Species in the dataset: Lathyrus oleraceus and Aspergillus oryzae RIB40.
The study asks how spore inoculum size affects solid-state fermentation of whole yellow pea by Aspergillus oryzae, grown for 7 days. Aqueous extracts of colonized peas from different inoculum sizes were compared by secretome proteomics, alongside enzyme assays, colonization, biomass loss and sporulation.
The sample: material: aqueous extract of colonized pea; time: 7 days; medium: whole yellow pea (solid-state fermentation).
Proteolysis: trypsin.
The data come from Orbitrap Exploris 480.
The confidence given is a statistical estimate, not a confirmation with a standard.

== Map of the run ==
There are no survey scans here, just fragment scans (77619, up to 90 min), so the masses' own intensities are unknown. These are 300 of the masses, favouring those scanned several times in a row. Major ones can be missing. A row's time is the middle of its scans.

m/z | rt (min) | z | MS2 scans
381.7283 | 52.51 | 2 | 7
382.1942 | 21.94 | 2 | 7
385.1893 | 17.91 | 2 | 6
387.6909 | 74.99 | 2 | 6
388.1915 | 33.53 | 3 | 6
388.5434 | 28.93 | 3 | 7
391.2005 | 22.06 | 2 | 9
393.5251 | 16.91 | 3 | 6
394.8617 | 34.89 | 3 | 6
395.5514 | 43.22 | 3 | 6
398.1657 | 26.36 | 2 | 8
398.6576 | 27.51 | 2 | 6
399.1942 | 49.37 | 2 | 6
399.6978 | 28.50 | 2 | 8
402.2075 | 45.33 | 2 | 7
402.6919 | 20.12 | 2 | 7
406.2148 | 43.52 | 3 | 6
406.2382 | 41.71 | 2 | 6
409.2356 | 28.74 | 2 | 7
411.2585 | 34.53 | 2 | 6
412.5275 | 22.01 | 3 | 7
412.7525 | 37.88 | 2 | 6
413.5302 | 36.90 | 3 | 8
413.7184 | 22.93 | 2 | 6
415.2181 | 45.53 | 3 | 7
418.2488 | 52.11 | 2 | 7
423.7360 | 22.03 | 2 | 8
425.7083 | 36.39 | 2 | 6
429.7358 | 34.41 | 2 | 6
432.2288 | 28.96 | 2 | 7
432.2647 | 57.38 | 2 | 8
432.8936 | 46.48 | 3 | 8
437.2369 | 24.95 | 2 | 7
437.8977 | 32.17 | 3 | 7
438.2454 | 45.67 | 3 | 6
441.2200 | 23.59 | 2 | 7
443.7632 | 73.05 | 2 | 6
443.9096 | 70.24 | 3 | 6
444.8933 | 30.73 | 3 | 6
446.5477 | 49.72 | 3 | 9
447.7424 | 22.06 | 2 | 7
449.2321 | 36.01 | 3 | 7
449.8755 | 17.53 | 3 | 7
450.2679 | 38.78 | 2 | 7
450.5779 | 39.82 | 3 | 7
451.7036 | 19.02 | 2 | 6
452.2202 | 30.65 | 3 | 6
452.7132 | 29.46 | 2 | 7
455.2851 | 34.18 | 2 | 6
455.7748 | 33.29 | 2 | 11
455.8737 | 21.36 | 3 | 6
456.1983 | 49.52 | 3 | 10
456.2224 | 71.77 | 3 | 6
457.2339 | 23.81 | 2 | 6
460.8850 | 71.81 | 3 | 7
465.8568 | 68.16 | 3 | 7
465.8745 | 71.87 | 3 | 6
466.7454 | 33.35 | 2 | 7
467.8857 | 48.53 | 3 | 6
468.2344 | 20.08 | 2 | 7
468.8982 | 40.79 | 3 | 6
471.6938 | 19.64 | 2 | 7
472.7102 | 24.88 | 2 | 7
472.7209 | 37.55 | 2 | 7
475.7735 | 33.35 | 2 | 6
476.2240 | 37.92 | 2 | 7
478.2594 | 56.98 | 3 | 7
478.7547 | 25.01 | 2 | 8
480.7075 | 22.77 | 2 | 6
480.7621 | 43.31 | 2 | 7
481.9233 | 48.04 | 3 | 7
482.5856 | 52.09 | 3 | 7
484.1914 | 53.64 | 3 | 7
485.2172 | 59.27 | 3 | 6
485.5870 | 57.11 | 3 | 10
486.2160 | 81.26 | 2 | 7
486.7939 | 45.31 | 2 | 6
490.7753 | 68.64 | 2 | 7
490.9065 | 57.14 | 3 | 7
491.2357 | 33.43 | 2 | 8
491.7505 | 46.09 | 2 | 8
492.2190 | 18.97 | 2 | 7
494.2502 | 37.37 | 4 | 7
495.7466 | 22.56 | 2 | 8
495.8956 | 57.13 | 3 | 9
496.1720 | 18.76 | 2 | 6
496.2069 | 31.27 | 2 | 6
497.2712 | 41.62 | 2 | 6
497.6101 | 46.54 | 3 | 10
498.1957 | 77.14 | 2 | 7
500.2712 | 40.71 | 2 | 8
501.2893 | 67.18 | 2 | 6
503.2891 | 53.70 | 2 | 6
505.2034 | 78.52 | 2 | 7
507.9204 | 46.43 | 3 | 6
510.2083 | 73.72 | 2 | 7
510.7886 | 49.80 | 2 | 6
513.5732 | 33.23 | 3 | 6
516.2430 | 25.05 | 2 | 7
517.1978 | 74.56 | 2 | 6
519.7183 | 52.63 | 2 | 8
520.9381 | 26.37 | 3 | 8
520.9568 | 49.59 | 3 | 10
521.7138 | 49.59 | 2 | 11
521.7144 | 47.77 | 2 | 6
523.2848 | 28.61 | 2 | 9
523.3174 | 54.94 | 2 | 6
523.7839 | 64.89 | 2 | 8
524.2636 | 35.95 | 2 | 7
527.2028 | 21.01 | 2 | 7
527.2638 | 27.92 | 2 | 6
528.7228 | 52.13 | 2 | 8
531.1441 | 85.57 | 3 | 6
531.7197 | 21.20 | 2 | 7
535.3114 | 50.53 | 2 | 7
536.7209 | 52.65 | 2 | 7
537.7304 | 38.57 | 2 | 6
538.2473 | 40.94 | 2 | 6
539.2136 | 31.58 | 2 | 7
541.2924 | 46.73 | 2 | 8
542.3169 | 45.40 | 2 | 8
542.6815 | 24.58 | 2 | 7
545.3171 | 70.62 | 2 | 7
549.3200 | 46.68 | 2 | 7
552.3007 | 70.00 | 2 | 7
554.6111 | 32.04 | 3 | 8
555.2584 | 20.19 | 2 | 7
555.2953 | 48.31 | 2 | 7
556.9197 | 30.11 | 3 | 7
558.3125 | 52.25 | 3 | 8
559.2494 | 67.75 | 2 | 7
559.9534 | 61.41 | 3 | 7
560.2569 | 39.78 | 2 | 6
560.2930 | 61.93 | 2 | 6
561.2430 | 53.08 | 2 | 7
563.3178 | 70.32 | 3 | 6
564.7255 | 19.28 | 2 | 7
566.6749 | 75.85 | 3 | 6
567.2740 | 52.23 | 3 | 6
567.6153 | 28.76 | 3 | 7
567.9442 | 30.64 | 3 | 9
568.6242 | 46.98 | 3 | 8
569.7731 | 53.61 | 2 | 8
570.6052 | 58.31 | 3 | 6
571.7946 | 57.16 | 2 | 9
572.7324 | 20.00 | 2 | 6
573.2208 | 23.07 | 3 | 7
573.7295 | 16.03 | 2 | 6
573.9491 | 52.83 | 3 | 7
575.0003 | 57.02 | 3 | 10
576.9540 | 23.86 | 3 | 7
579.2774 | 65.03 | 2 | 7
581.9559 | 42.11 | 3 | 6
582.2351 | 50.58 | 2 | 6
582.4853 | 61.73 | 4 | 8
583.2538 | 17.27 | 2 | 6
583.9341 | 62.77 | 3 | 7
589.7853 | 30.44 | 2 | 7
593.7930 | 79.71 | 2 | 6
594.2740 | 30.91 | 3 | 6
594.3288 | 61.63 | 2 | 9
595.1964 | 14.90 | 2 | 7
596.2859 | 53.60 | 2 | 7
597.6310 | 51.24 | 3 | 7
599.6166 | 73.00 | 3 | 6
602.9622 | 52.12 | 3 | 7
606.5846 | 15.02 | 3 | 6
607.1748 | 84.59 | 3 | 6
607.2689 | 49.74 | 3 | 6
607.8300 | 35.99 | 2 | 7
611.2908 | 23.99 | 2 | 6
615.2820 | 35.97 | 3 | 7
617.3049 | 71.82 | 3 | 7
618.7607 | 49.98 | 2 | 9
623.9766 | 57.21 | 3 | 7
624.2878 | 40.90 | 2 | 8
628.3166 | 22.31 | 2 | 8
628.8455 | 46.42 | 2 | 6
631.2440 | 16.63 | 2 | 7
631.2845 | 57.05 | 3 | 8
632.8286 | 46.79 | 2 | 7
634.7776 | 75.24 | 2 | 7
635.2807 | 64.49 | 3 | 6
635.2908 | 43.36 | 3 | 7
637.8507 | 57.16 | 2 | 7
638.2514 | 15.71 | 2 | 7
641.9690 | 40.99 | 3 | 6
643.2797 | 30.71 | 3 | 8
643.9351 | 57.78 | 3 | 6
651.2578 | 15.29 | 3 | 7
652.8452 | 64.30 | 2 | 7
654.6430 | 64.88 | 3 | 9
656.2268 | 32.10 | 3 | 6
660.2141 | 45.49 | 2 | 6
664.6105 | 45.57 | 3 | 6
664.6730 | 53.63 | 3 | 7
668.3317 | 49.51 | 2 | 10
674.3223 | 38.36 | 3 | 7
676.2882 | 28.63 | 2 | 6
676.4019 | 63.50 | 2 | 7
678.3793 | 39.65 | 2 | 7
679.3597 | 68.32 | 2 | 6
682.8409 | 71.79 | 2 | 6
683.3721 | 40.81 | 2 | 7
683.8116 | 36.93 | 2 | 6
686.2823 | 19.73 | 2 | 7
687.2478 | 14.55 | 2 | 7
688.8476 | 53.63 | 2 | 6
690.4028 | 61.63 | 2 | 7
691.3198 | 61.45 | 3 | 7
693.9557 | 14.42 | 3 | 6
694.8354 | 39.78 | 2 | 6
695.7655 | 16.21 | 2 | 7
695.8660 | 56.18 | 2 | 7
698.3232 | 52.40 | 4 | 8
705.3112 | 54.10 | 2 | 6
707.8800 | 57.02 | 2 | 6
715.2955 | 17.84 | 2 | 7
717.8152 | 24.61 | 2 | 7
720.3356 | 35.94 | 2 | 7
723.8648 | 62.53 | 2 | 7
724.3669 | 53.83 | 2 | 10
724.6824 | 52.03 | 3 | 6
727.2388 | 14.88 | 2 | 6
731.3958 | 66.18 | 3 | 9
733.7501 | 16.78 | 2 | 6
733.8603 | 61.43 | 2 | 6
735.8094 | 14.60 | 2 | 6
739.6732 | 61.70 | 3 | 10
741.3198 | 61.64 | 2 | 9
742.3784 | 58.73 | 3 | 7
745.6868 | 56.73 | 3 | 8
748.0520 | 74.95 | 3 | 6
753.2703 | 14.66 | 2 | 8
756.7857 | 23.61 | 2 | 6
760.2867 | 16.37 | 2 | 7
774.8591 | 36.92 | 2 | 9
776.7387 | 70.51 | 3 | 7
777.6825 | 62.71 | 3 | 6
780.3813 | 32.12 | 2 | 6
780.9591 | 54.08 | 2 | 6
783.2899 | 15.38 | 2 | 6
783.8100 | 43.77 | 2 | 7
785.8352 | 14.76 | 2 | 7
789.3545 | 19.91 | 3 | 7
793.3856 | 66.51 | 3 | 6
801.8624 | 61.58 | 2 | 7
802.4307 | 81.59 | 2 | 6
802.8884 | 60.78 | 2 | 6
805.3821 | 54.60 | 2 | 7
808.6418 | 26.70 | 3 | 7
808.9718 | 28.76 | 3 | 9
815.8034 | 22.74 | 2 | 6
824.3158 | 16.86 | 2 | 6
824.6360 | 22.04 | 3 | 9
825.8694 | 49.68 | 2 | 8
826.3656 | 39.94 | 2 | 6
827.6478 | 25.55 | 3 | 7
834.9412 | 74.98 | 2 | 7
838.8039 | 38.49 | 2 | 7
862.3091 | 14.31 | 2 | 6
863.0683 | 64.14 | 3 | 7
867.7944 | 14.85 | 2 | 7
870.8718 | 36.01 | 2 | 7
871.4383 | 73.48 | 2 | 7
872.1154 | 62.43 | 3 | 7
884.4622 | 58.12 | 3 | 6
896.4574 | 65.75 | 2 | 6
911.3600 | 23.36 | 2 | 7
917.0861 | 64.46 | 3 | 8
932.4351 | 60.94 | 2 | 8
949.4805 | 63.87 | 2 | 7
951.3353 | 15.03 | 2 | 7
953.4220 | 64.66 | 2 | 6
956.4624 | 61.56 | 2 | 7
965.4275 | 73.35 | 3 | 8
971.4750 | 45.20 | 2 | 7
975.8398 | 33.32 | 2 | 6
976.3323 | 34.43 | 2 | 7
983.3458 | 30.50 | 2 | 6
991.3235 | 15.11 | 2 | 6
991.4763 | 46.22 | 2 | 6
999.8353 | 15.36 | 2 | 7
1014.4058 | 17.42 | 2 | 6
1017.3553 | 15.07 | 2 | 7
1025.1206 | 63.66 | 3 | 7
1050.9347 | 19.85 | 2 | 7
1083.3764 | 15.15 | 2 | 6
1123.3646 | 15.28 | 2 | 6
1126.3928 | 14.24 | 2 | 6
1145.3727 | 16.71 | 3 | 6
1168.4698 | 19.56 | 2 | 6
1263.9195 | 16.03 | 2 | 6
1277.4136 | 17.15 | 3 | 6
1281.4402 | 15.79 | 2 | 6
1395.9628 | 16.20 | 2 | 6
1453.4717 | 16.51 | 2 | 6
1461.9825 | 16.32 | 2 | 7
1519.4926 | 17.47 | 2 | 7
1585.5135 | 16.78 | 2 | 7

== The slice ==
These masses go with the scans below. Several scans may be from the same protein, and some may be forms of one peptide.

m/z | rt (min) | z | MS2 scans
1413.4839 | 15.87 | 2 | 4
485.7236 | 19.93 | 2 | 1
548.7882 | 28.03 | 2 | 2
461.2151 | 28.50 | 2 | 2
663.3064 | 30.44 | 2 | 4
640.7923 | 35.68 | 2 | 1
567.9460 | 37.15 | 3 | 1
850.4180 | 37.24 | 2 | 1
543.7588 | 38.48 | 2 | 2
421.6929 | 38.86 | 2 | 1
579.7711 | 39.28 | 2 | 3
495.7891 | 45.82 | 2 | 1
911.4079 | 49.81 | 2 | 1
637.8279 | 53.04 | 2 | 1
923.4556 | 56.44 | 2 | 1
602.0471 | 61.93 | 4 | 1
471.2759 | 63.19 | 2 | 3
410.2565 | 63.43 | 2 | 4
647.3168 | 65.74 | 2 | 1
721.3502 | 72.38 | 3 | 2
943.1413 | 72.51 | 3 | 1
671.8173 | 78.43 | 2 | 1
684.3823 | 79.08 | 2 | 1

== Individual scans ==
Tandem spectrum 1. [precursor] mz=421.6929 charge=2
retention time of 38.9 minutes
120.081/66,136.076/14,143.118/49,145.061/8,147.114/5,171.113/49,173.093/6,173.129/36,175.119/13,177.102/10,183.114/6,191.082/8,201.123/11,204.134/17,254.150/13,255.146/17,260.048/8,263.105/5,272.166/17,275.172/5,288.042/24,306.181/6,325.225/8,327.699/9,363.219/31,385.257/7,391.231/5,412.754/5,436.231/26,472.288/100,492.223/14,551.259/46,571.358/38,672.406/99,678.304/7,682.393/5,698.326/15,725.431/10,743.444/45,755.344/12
Leading candidate: SGFDFNR (0.99)
Protein: Probable beta-galactosidase C (lacC, Q2UMD5)
What each peak is: 175.119 is y1 +R, 436.231 is y3 +FN, 551.259 is y4 +D, 698.326 is y5 +F, 755.344 is y6 +G, 145.061 is b2 +SG, 120.081 is F immonium
Looks chimeric with: VATVSLPR (2+, m/z 421.76): 171.113 is b2, 385.257 is y3, 472.288 is y4, 571.358 is y5, 672.406 is y6, 743.444 is y7

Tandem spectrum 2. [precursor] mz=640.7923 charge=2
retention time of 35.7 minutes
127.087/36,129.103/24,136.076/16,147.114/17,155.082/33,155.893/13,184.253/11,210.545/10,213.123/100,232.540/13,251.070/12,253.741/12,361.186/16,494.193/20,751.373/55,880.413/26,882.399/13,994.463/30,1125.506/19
Leading candidate: GPMNEGGLYGER at M+1 (0.90)
Protein: Probable beta-galactosidase C (lacC, Q2UMD5)
What each peak is: 361.186 is y3 +GER, 751.373 is y7, 880.413 is y8 +E, 994.463 is y9 +N, 1125.506 is y10 +M, 155.082 is b2 +GP, 127.087 is a2, 136.076 is Y immonium

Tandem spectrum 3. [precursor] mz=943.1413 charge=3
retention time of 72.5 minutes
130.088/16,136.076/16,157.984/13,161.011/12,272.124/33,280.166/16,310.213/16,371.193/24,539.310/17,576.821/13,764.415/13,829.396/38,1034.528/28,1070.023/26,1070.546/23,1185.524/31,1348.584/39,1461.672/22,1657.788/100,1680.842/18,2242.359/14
Leading candidate: TTSVNSVAPLSLPVLYSGDYGYHTGTK (0.60)
Protein: Probable beta-galactosidase C (lacC, Q2UMD5), if the peptide is right
What each peak is: 1185.524 is y11, 1348.584 is y12 +Y, 1461.672 is y13 +L, 1657.788 is y15 +PV, 829.396 is y15^2+, 1034.528 is y19^2+, 130.088 is y1-NH3, 272.124 is b3-H2O, 371.193 is b4-H2O, 310.213 is int(LPV), 136.076 is Y immonium

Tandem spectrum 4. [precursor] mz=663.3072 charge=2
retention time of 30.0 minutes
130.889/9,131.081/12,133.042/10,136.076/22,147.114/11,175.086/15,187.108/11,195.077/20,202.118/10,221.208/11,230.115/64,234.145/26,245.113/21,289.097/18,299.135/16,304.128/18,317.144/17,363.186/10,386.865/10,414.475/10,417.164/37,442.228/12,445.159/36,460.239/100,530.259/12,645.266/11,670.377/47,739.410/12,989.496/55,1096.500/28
Leading candidate: no peptide assigned

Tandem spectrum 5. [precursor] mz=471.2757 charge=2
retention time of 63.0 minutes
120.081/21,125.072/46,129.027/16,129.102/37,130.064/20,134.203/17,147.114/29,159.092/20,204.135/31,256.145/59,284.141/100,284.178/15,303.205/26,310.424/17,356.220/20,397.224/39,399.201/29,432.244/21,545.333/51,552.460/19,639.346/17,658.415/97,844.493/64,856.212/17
Leading candidate: PWILEVGK (0.99)
Protein: Probable beta-galactosidase C (lacC, Q2UMD5)
What each peak is: 147.114 is y1 +K, 204.135 is y2 +G, 303.205 is y3 +V, 432.244 is y4 +E, 545.333 is y5 +L, 658.415 is y6 +I, 844.493 is y7 +W, 284.141 is b2 +PW, 397.224 is b3 +I, 639.346 is b5 +LE, 129.102 is y1-H2O, 256.145 is a2, 356.220 is int(ILE), 159.092 is W immonium

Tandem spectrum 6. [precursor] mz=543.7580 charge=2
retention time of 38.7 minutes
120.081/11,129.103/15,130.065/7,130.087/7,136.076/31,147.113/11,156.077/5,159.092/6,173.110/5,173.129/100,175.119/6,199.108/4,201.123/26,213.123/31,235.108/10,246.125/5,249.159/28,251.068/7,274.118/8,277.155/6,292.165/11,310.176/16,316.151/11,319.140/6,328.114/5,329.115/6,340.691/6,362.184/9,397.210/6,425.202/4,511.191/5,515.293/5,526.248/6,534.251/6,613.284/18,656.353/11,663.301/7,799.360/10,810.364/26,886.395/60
Leading candidate: TVSWSTDYK (0.99)
Protein: Probable beta-galactosidase C (lacC, Q2UMD5)
What each peak is: 147.113 is y1 +K, 310.176 is y2 +Y, 425.202 is y3 +D, 526.248 is y4 +T, 613.284 is y5 +S, 799.360 is y6 +W, 886.395 is y7 +S, 201.123 is b2 +TV, 129.103 is y1-H2O, 130.087 is y1-NH3, 292.165 is y2-H2O, 173.129 is a2, 246.125 is int(SW-CO), 274.118 is int(SW), 136.076 is Y immonium, 159.092 is W immonium

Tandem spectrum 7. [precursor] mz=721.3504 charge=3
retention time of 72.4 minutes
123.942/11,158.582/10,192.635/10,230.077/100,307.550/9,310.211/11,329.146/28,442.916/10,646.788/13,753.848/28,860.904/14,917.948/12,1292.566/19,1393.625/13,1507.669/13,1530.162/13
Leading candidate: DNVLTIITDYTGHDQNSQK (0.90)
Protein: Probable beta-galactosidase C (lacC, Q2UMD5)
What each peak is: 1292.566 is y11, 646.788 is y11^2+, 1393.625 is y12 +T, 753.848 is y13^2+ +I, 860.904 is y15^2+ +TI, 230.077 is b2 +DN, 329.146 is b3 +V

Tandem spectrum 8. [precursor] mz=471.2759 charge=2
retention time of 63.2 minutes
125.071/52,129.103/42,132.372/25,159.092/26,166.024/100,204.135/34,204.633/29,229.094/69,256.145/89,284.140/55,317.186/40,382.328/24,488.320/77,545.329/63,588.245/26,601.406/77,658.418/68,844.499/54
Same precursor as scan 5 and at about the same time. Recurring here: that scan's b2, y2, y5, y6 and y7.
Leading candidate: PWILEVGK (0.99)
Protein: Probable beta-galactosidase C (lacC, Q2UMD5)
What each peak is: 204.135 is y2 +GK, 545.329 is y5 +LEV, 658.418 is y6 +I, 844.499 is y7 +W, 284.140 is b2 +PW, 129.103 is y1-H2O, 256.145 is a2, 159.092 is W immonium

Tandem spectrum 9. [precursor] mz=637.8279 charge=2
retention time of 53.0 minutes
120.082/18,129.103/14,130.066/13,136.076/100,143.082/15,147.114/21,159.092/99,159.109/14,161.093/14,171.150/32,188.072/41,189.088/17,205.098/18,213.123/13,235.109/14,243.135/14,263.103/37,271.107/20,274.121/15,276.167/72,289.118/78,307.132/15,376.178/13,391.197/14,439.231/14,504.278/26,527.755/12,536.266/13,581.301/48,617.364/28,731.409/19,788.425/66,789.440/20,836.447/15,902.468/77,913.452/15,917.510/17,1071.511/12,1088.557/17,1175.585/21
Leading candidate: VSWNGNLIDTR (0.99)
Protein: Probable beta-galactosidase C (lacC, Q2UMD5)
What each peak is: 276.167 is y2 +TR, 391.197 is y3 +D, 504.278 is y4 +I, 617.364 is y5 +L, 731.409 is y6 +N, 788.425 is y7 +G, 902.468 is y8 +N, 1088.557 is y9 +W, 1175.585 is y10 +S, 1071.511 is y9-NH3, 536.266 is y9-NH3^2+, 274.121 is int(SW), 159.092 is W immonium

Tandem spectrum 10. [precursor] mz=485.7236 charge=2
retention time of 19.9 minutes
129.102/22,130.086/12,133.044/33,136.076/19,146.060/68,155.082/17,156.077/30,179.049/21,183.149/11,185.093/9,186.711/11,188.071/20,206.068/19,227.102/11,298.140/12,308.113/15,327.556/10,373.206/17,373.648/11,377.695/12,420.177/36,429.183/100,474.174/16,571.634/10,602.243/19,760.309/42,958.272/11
Leading candidate: LPGTGAC(+57.02)TGH (0.99)
Protein: Dehydrin DHN3 (DHN3, P28641, Pisum sativum)
What each peak is: 156.077 is y1 +H, 474.174 is y4 +C(+57.02)TG, 602.243 is y6 +GA, 760.309 is y8 +GT, 429.183 is y9^2+ +P, 420.177 is y9-H2O^2+, 183.149 is a2, 155.082 is int(PG), 133.044 is C(cam) immonium

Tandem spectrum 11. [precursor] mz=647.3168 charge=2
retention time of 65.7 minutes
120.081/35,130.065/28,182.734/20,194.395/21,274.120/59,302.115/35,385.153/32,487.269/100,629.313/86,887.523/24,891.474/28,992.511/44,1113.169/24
Leading candidate: DWTYLQPGWK (0.90)
Protein: Probable beta-galactosidase C (lacC, Q2UMD5)
What each peak is: 487.269 is y4, 891.474 is y7 +YLQ, 992.511 is y8 +T, 302.115 is b2 +DW, 385.153 is b3-H2O, 274.120 is a2

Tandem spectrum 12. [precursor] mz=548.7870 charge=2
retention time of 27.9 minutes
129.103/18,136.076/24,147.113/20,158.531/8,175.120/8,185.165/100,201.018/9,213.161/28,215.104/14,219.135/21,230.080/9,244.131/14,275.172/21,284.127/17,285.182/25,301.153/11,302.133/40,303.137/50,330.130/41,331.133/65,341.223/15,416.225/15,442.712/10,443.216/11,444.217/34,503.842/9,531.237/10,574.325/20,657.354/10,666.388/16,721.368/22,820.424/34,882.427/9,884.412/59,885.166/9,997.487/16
Leading candidate: VIYM(+15.99)EQVAK (0.99)
Protein: Probable beta-galactosidase C (lacC, Q2UMD5)
What each peak is: 147.113 is y1 +K, 574.325 is y5, 721.368 is y6 +M(+15.99), 884.412 is y7 +Y, 442.712 is y7^2+, 997.487 is y8 +I, 213.161 is b2 +VI, 129.103 is y1-H2O, 657.354 is y6-CH4SO, 820.424 is y7-CH4SO, 185.165 is a2, 136.076 is Y immonium, 443.216 is y7^2+ 13C

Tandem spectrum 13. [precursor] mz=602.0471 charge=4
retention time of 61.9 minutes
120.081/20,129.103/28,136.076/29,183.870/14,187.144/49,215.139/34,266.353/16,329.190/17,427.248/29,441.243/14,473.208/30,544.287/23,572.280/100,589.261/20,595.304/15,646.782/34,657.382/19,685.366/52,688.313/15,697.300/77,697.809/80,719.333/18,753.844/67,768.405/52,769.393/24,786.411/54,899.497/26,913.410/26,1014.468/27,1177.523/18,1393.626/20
Relative to scan 7, the neutral mass is about 243.13 Da heavier. Shared peaks include scan 7's y11^2+, y12 and y13^2+. Moved by the same mass: scan 7's b2 to 473.208 (b4 here), b3 to 572.280 (b5 here).
Leading candidate: SRDNVLTIITDYTGHDQNSQK (0.99)
Protein: Probable beta-galactosidase C (lacC, Q2UMD5)
What each peak is: 719.333 is y6, 913.410 is y8 +GH, 1014.468 is y9 +T, 1177.523 is y10 +Y, 589.261 is y10^2+, 646.782 is y11^2+ +D, 1393.626 is y12 +T, 697.300 is y12^2+, 753.844 is y13^2+ +I, 473.208 is b4, 572.280 is b5 +V, 685.366 is b6 +L, 786.411 is b7 +T, 899.497 is b8 +I, 129.103 is y1-H2O, 768.405 is b7-H2O, 769.393 is b7-NH3, 441.243 is b8-H2O^2+, 544.287 is a5, 187.144 is int(LT-CO), 215.139 is int(LT), 136.076 is Y immonium

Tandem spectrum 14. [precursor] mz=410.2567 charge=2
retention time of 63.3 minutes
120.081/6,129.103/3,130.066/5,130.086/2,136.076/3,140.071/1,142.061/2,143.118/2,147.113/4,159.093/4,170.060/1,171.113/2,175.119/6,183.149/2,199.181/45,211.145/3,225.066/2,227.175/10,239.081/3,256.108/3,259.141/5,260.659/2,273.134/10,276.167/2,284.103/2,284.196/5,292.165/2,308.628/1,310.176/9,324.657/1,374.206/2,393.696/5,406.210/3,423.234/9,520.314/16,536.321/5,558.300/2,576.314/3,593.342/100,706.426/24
Leading candidate: LLGLFTR (0.99)
Protein: Probable beta-galactosidase C (lacC, Q2UMD5)
What each peak is: 175.119 is y1 +R, 276.167 is y2 +T, 423.234 is y3 +F, 536.321 is y4 +L, 593.342 is y5 +G, 706.426 is y6 +L, 227.175 is b2 +LL, 284.196 is b3 +G, 259.141 is y2-NH3, 406.210 is y3-NH3, 576.314 is y5-NH3, 199.181 is a2, 143.118 is int(LG-CO), 171.113 is int(LG), 120.081 is F immonium

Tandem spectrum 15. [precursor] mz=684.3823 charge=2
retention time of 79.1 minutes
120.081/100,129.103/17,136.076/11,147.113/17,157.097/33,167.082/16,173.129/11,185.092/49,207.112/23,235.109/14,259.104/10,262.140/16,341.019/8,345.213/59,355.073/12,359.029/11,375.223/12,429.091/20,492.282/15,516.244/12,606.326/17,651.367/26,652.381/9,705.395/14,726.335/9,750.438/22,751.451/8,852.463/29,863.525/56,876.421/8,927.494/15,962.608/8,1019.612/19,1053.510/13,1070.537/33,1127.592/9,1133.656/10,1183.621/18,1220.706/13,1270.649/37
Leading candidate: FSNGVLVYLLDK (0.99)
Protein: Probable beta-galactosidase C (lacC, Q2UMD5)
What each peak is: 147.113 is y1 +K, 262.140 is y2 +D, 375.223 is y3 +L, 651.367 is y5 +YL, 750.438 is y6 +V, 863.525 is y7 +L, 1019.612 is y9 +GV, 1133.656 is y10 +N, 1220.706 is y11 +S, 235.109 is b2 +FS, 129.103 is y1-H2O, 207.112 is a2, 157.097 is int(GV), 259.104 is int(SNG), 120.081 is F immonium, 136.076 is Y immonium

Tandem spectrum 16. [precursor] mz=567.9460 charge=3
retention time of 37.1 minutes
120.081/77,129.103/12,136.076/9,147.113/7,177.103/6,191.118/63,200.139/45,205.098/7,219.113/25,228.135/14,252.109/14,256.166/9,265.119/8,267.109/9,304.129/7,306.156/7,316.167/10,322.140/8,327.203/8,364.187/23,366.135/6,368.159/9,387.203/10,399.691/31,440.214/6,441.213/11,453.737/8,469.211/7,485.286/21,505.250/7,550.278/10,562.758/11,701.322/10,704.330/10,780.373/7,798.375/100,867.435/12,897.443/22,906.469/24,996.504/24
Leading candidate: AFEEAGVVVPSSHNEK at M+2 (0.90)
Protein: Probable beta-galactosidase C (lacC, Q2UMD5)
What each peak is: 147.113 is y1 +K, 701.322 is y6, 798.375 is y7 +P, 399.691 is y7^2+, 897.443 is y8 +V, 996.504 is y9 +V, 219.113 is b2 +AF, 704.330 is b7, 129.103 is y1-H2O, 191.118 is a2, 228.135 is int(AGV), 252.109 is int(HN), 256.166 is int(GVV), 327.203 is int(AGVV), 120.081 is F immonium

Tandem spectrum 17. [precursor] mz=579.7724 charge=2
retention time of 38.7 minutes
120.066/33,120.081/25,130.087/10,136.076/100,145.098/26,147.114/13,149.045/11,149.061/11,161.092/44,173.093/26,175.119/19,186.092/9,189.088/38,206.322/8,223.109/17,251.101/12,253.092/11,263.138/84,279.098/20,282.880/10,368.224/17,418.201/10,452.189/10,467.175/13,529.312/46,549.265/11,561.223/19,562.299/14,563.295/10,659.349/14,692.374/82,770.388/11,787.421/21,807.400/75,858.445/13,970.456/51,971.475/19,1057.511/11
Leading candidate: TSYDYGSPLR (0.99)
Protein: Probable beta-galactosidase C (lacC, Q2UMD5)
What each peak is: 175.119 is y1 +R, 529.312 is y5, 692.374 is y6 +Y, 807.400 is y7 +D, 970.456 is y8 +Y, 1057.511 is y9 +S, 189.088 is b2 +TS, 467.175 is b4 +YD, 368.224 is y3-NH3, 161.092 is a2, 223.109 is int(SY-CO), 251.101 is int(SY), 279.098 is int(YD), 136.076 is Y immonium

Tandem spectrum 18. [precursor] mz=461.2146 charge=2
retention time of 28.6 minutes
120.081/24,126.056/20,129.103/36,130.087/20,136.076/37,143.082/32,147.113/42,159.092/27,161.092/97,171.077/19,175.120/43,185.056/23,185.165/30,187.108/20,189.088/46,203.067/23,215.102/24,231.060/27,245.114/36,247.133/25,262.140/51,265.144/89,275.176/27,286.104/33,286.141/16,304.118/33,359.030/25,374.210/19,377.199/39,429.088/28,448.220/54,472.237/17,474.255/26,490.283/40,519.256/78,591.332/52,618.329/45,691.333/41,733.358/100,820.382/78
Leading candidate: TSDVAWDK (0.90)
Protein: Probable beta-galactosidase C (lacC, Q2UMD5)
What each peak is: 147.113 is y1 +K, 262.140 is y2 +D, 448.220 is y3 +W, 519.256 is y4 +A, 618.329 is y5 +V, 733.358 is y6 +D, 820.382 is y7 +S, 189.088 is b2 +TS, 304.118 is b3 +D, 129.103 is y1-H2O, 130.087 is y1-NH3, 245.114 is y2-NH3, 171.077 is b2-H2O, 286.104 is b3-H2O, 161.092 is a2, 185.056 is int(SD-H2O), 187.108 is int(DV-CO), 203.067 is int(SD), 215.102 is int(DV), 286.141 is int(DVA), 159.092 is W immonium

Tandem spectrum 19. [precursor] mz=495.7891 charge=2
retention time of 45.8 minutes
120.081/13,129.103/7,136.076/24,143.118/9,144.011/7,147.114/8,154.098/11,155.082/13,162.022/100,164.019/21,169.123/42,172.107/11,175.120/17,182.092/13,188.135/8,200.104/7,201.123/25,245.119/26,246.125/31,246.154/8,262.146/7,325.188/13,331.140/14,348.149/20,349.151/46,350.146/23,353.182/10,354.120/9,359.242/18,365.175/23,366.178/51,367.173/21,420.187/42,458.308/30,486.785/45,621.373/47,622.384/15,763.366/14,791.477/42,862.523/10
Leading candidate: QAGLYVIAR (0.99)
Protein: Probable beta-galactosidase C (lacC, Q2UMD5)
What each peak is: 175.120 is y1 +R, 246.154 is y2 +A, 359.242 is y3 +I, 458.308 is y4 +V, 621.373 is y5 +Y, 791.477 is y7 +GL, 862.523 is y8 +A, 200.104 is b2 +QA, 182.092 is b2-H2O, 353.182 is b4-NH3, 172.107 is a2, 486.785 is parent-H2O^2+, 136.076 is Y immonium

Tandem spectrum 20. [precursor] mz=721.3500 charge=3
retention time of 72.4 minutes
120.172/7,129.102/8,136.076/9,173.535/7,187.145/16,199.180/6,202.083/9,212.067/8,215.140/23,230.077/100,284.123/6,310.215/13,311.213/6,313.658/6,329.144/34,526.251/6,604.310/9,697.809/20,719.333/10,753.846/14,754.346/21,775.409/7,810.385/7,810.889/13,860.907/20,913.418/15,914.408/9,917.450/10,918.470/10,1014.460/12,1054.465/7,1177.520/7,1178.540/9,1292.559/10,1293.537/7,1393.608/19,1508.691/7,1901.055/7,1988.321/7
The same precursor as scan 7 and at about the same time. The peaks in common include that scan's b2, b3, y11, y12, y13^2+ and y15^2+.
Leading candidate: DNVLTIITDYTGHDQNSQK (0.99)
Protein: Probable beta-galactosidase C (lacC, Q2UMD5)
What each peak is: 604.310 is y5, 719.333 is y6 +D, 913.418 is y8 +GH, 1014.460 is y9 +T, 1177.520 is y10 +Y, 1292.559 is y11 +D, 1393.608 is y12 +T, 753.846 is y13^2+ +I, 810.385 is y14^2+ +I, 860.907 is y15^2+ +T, 917.450 is y16^2+ +L, 230.077 is b2 +DN, 329.144 is b3 +V, 129.102 is y1-H2O, 212.067 is b2-H2O, 526.251 is b5-NH3, 202.083 is a2, 187.145 is int(LT-CO), 215.140 is int(LT), 136.076 is Y immonium, 754.346 is y13^2+ 13C, 810.889 is y14^2+ 13C

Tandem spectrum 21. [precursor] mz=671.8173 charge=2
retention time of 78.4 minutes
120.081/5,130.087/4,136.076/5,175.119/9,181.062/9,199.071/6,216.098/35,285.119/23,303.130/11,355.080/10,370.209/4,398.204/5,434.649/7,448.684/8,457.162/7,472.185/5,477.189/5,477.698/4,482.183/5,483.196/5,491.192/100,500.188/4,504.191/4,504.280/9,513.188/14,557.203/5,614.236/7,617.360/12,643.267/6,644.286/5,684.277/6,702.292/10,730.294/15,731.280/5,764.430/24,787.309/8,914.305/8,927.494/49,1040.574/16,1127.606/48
Leading candidate: no confident match
A peptide near this m/z would explain some peaks: SQSIYFLLTDR (2+, m/z 671.85): 175.119 is y1, 216.098 is b2, 303.130 is b3, 504.280 is y4, 617.360 is y5, 764.430 is y6, 927.494 is y7, 1040.574 is y8, 1127.606 is y9

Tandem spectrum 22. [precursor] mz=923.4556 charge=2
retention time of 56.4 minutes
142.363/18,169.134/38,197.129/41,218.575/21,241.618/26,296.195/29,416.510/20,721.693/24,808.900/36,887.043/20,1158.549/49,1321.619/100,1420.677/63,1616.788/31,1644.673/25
Leading candidate: SAAPVVYTSYDYGSPLR (0.90)
Protein: Probable beta-galactosidase C (lacC, Q2UMD5)
What each peak is: 1158.549 is y10, 1321.619 is y11 +Y, 1420.677 is y12 +V, 1616.788 is y14 +PV, 808.900 is y14^2+, 169.134 is int(PV-CO), 197.129 is int(PV), 296.195 is int(PVV)

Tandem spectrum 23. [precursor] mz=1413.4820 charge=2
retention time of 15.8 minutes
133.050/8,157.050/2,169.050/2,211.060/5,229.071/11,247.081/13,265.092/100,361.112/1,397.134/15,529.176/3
Leading candidate: no confident match

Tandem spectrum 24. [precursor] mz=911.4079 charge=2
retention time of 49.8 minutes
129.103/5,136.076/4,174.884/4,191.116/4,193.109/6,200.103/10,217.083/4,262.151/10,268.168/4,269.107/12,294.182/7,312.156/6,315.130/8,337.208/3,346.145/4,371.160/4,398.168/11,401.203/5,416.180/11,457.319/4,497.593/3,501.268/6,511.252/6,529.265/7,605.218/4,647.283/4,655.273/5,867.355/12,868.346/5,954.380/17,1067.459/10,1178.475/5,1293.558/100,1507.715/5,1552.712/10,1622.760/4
Leading candidate: AQDTLPEISPDYDDSR (0.99)
Protein: Probable beta-galactosidase C (lacC, Q2UMD5)
What each peak is: 262.151 is y2 +SR, 655.273 is y5 +YDD, 867.355 is y7 +PD, 954.380 is y8 +S, 1067.459 is y9 +I, 1293.558 is y11 +PE, 647.283 is y11^2+, 1507.715 is y13 +TL, 200.103 is b2 +AQ, 315.130 is b3 +D, 416.180 is b4 +T, 529.265 is b5 +L, 398.168 is b4-H2O, 511.252 is b5-H2O, 501.268 is a5, 217.083 is int(DT), 136.076 is Y immonium

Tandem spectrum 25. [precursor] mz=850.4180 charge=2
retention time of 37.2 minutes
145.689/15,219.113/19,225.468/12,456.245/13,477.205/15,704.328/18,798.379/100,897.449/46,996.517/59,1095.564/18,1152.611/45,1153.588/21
Leading candidate: AFEEAGVVVPSSHNEK (0.90)
Protein: Probable beta-galactosidase C (lacC, Q2UMD5)
What each peak is: 798.379 is y7, 897.449 is y8 +V, 996.517 is y9 +V, 1152.611 is y11 +GV, 219.113 is b2 +AF, 477.205 is b4 +EE, 704.328 is b7 +AGV

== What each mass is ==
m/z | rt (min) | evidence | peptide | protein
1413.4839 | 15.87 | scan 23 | unknown | -
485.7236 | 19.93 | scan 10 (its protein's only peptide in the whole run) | LPGTGAC(+57.02)TGH | DHN3 (rests on one peptide)
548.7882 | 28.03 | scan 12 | VIYM(+15.99)EQVAK | lacC
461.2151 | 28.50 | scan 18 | TSDVAWDK | lacC
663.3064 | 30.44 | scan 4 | unknown | -
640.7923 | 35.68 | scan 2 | GPMNEGGLYGER at M+1 | lacC
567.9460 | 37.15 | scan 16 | AFEEAGVVVPSSHNEK at M+2 | lacC
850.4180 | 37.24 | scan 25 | AFEEAGVVVPSSHNEK | lacC
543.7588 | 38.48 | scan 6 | TVSWSTDYK | lacC
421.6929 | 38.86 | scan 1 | SGFDFNR | lacC
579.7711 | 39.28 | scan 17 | TSYDYGSPLR | lacC
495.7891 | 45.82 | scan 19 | QAGLYVIAR | lacC
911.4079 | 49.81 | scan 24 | AQDTLPEISPDYDDSR | lacC
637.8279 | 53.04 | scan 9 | VSWNGNLIDTR | lacC
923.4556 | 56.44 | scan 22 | SAAPVVYTSYDYGSPLR | lacC
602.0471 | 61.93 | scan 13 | SRDNVLTIITDYTGHDQNSQK | lacC
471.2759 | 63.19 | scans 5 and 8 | PWILEVGK | lacC
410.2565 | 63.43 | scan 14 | LLGLFTR | lacC
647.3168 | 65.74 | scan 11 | DWTYLQPGWK | lacC
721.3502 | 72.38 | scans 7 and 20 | DNVLTIITDYTGHDQNSQK | lacC
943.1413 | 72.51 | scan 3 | TTSVNSVAPLSLPVLYSGDYGYHTGTK (uncertain) | lacC, if the peptide is right
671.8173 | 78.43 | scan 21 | unknown | -
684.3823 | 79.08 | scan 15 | FSNGVLVYLLDK | lacC

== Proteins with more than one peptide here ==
- Scans 1, 2, 5, 6, 7, 8, 9, 11, 12, 13, 14, 15, 16, 17, 18, 19, 20, 22, 24 and 25: 17 peptides of Probable beta-galactosidase C (lacC, Q2UMD5). These scans cover residues 29-36, 113-121, 160-167, 201-225, 229-237, 342-358, 372-378, 542-553, 618-628, 657-672, 765-785, 826-837 and 962-978 of its 984 residues. Scan 3 may belong here too.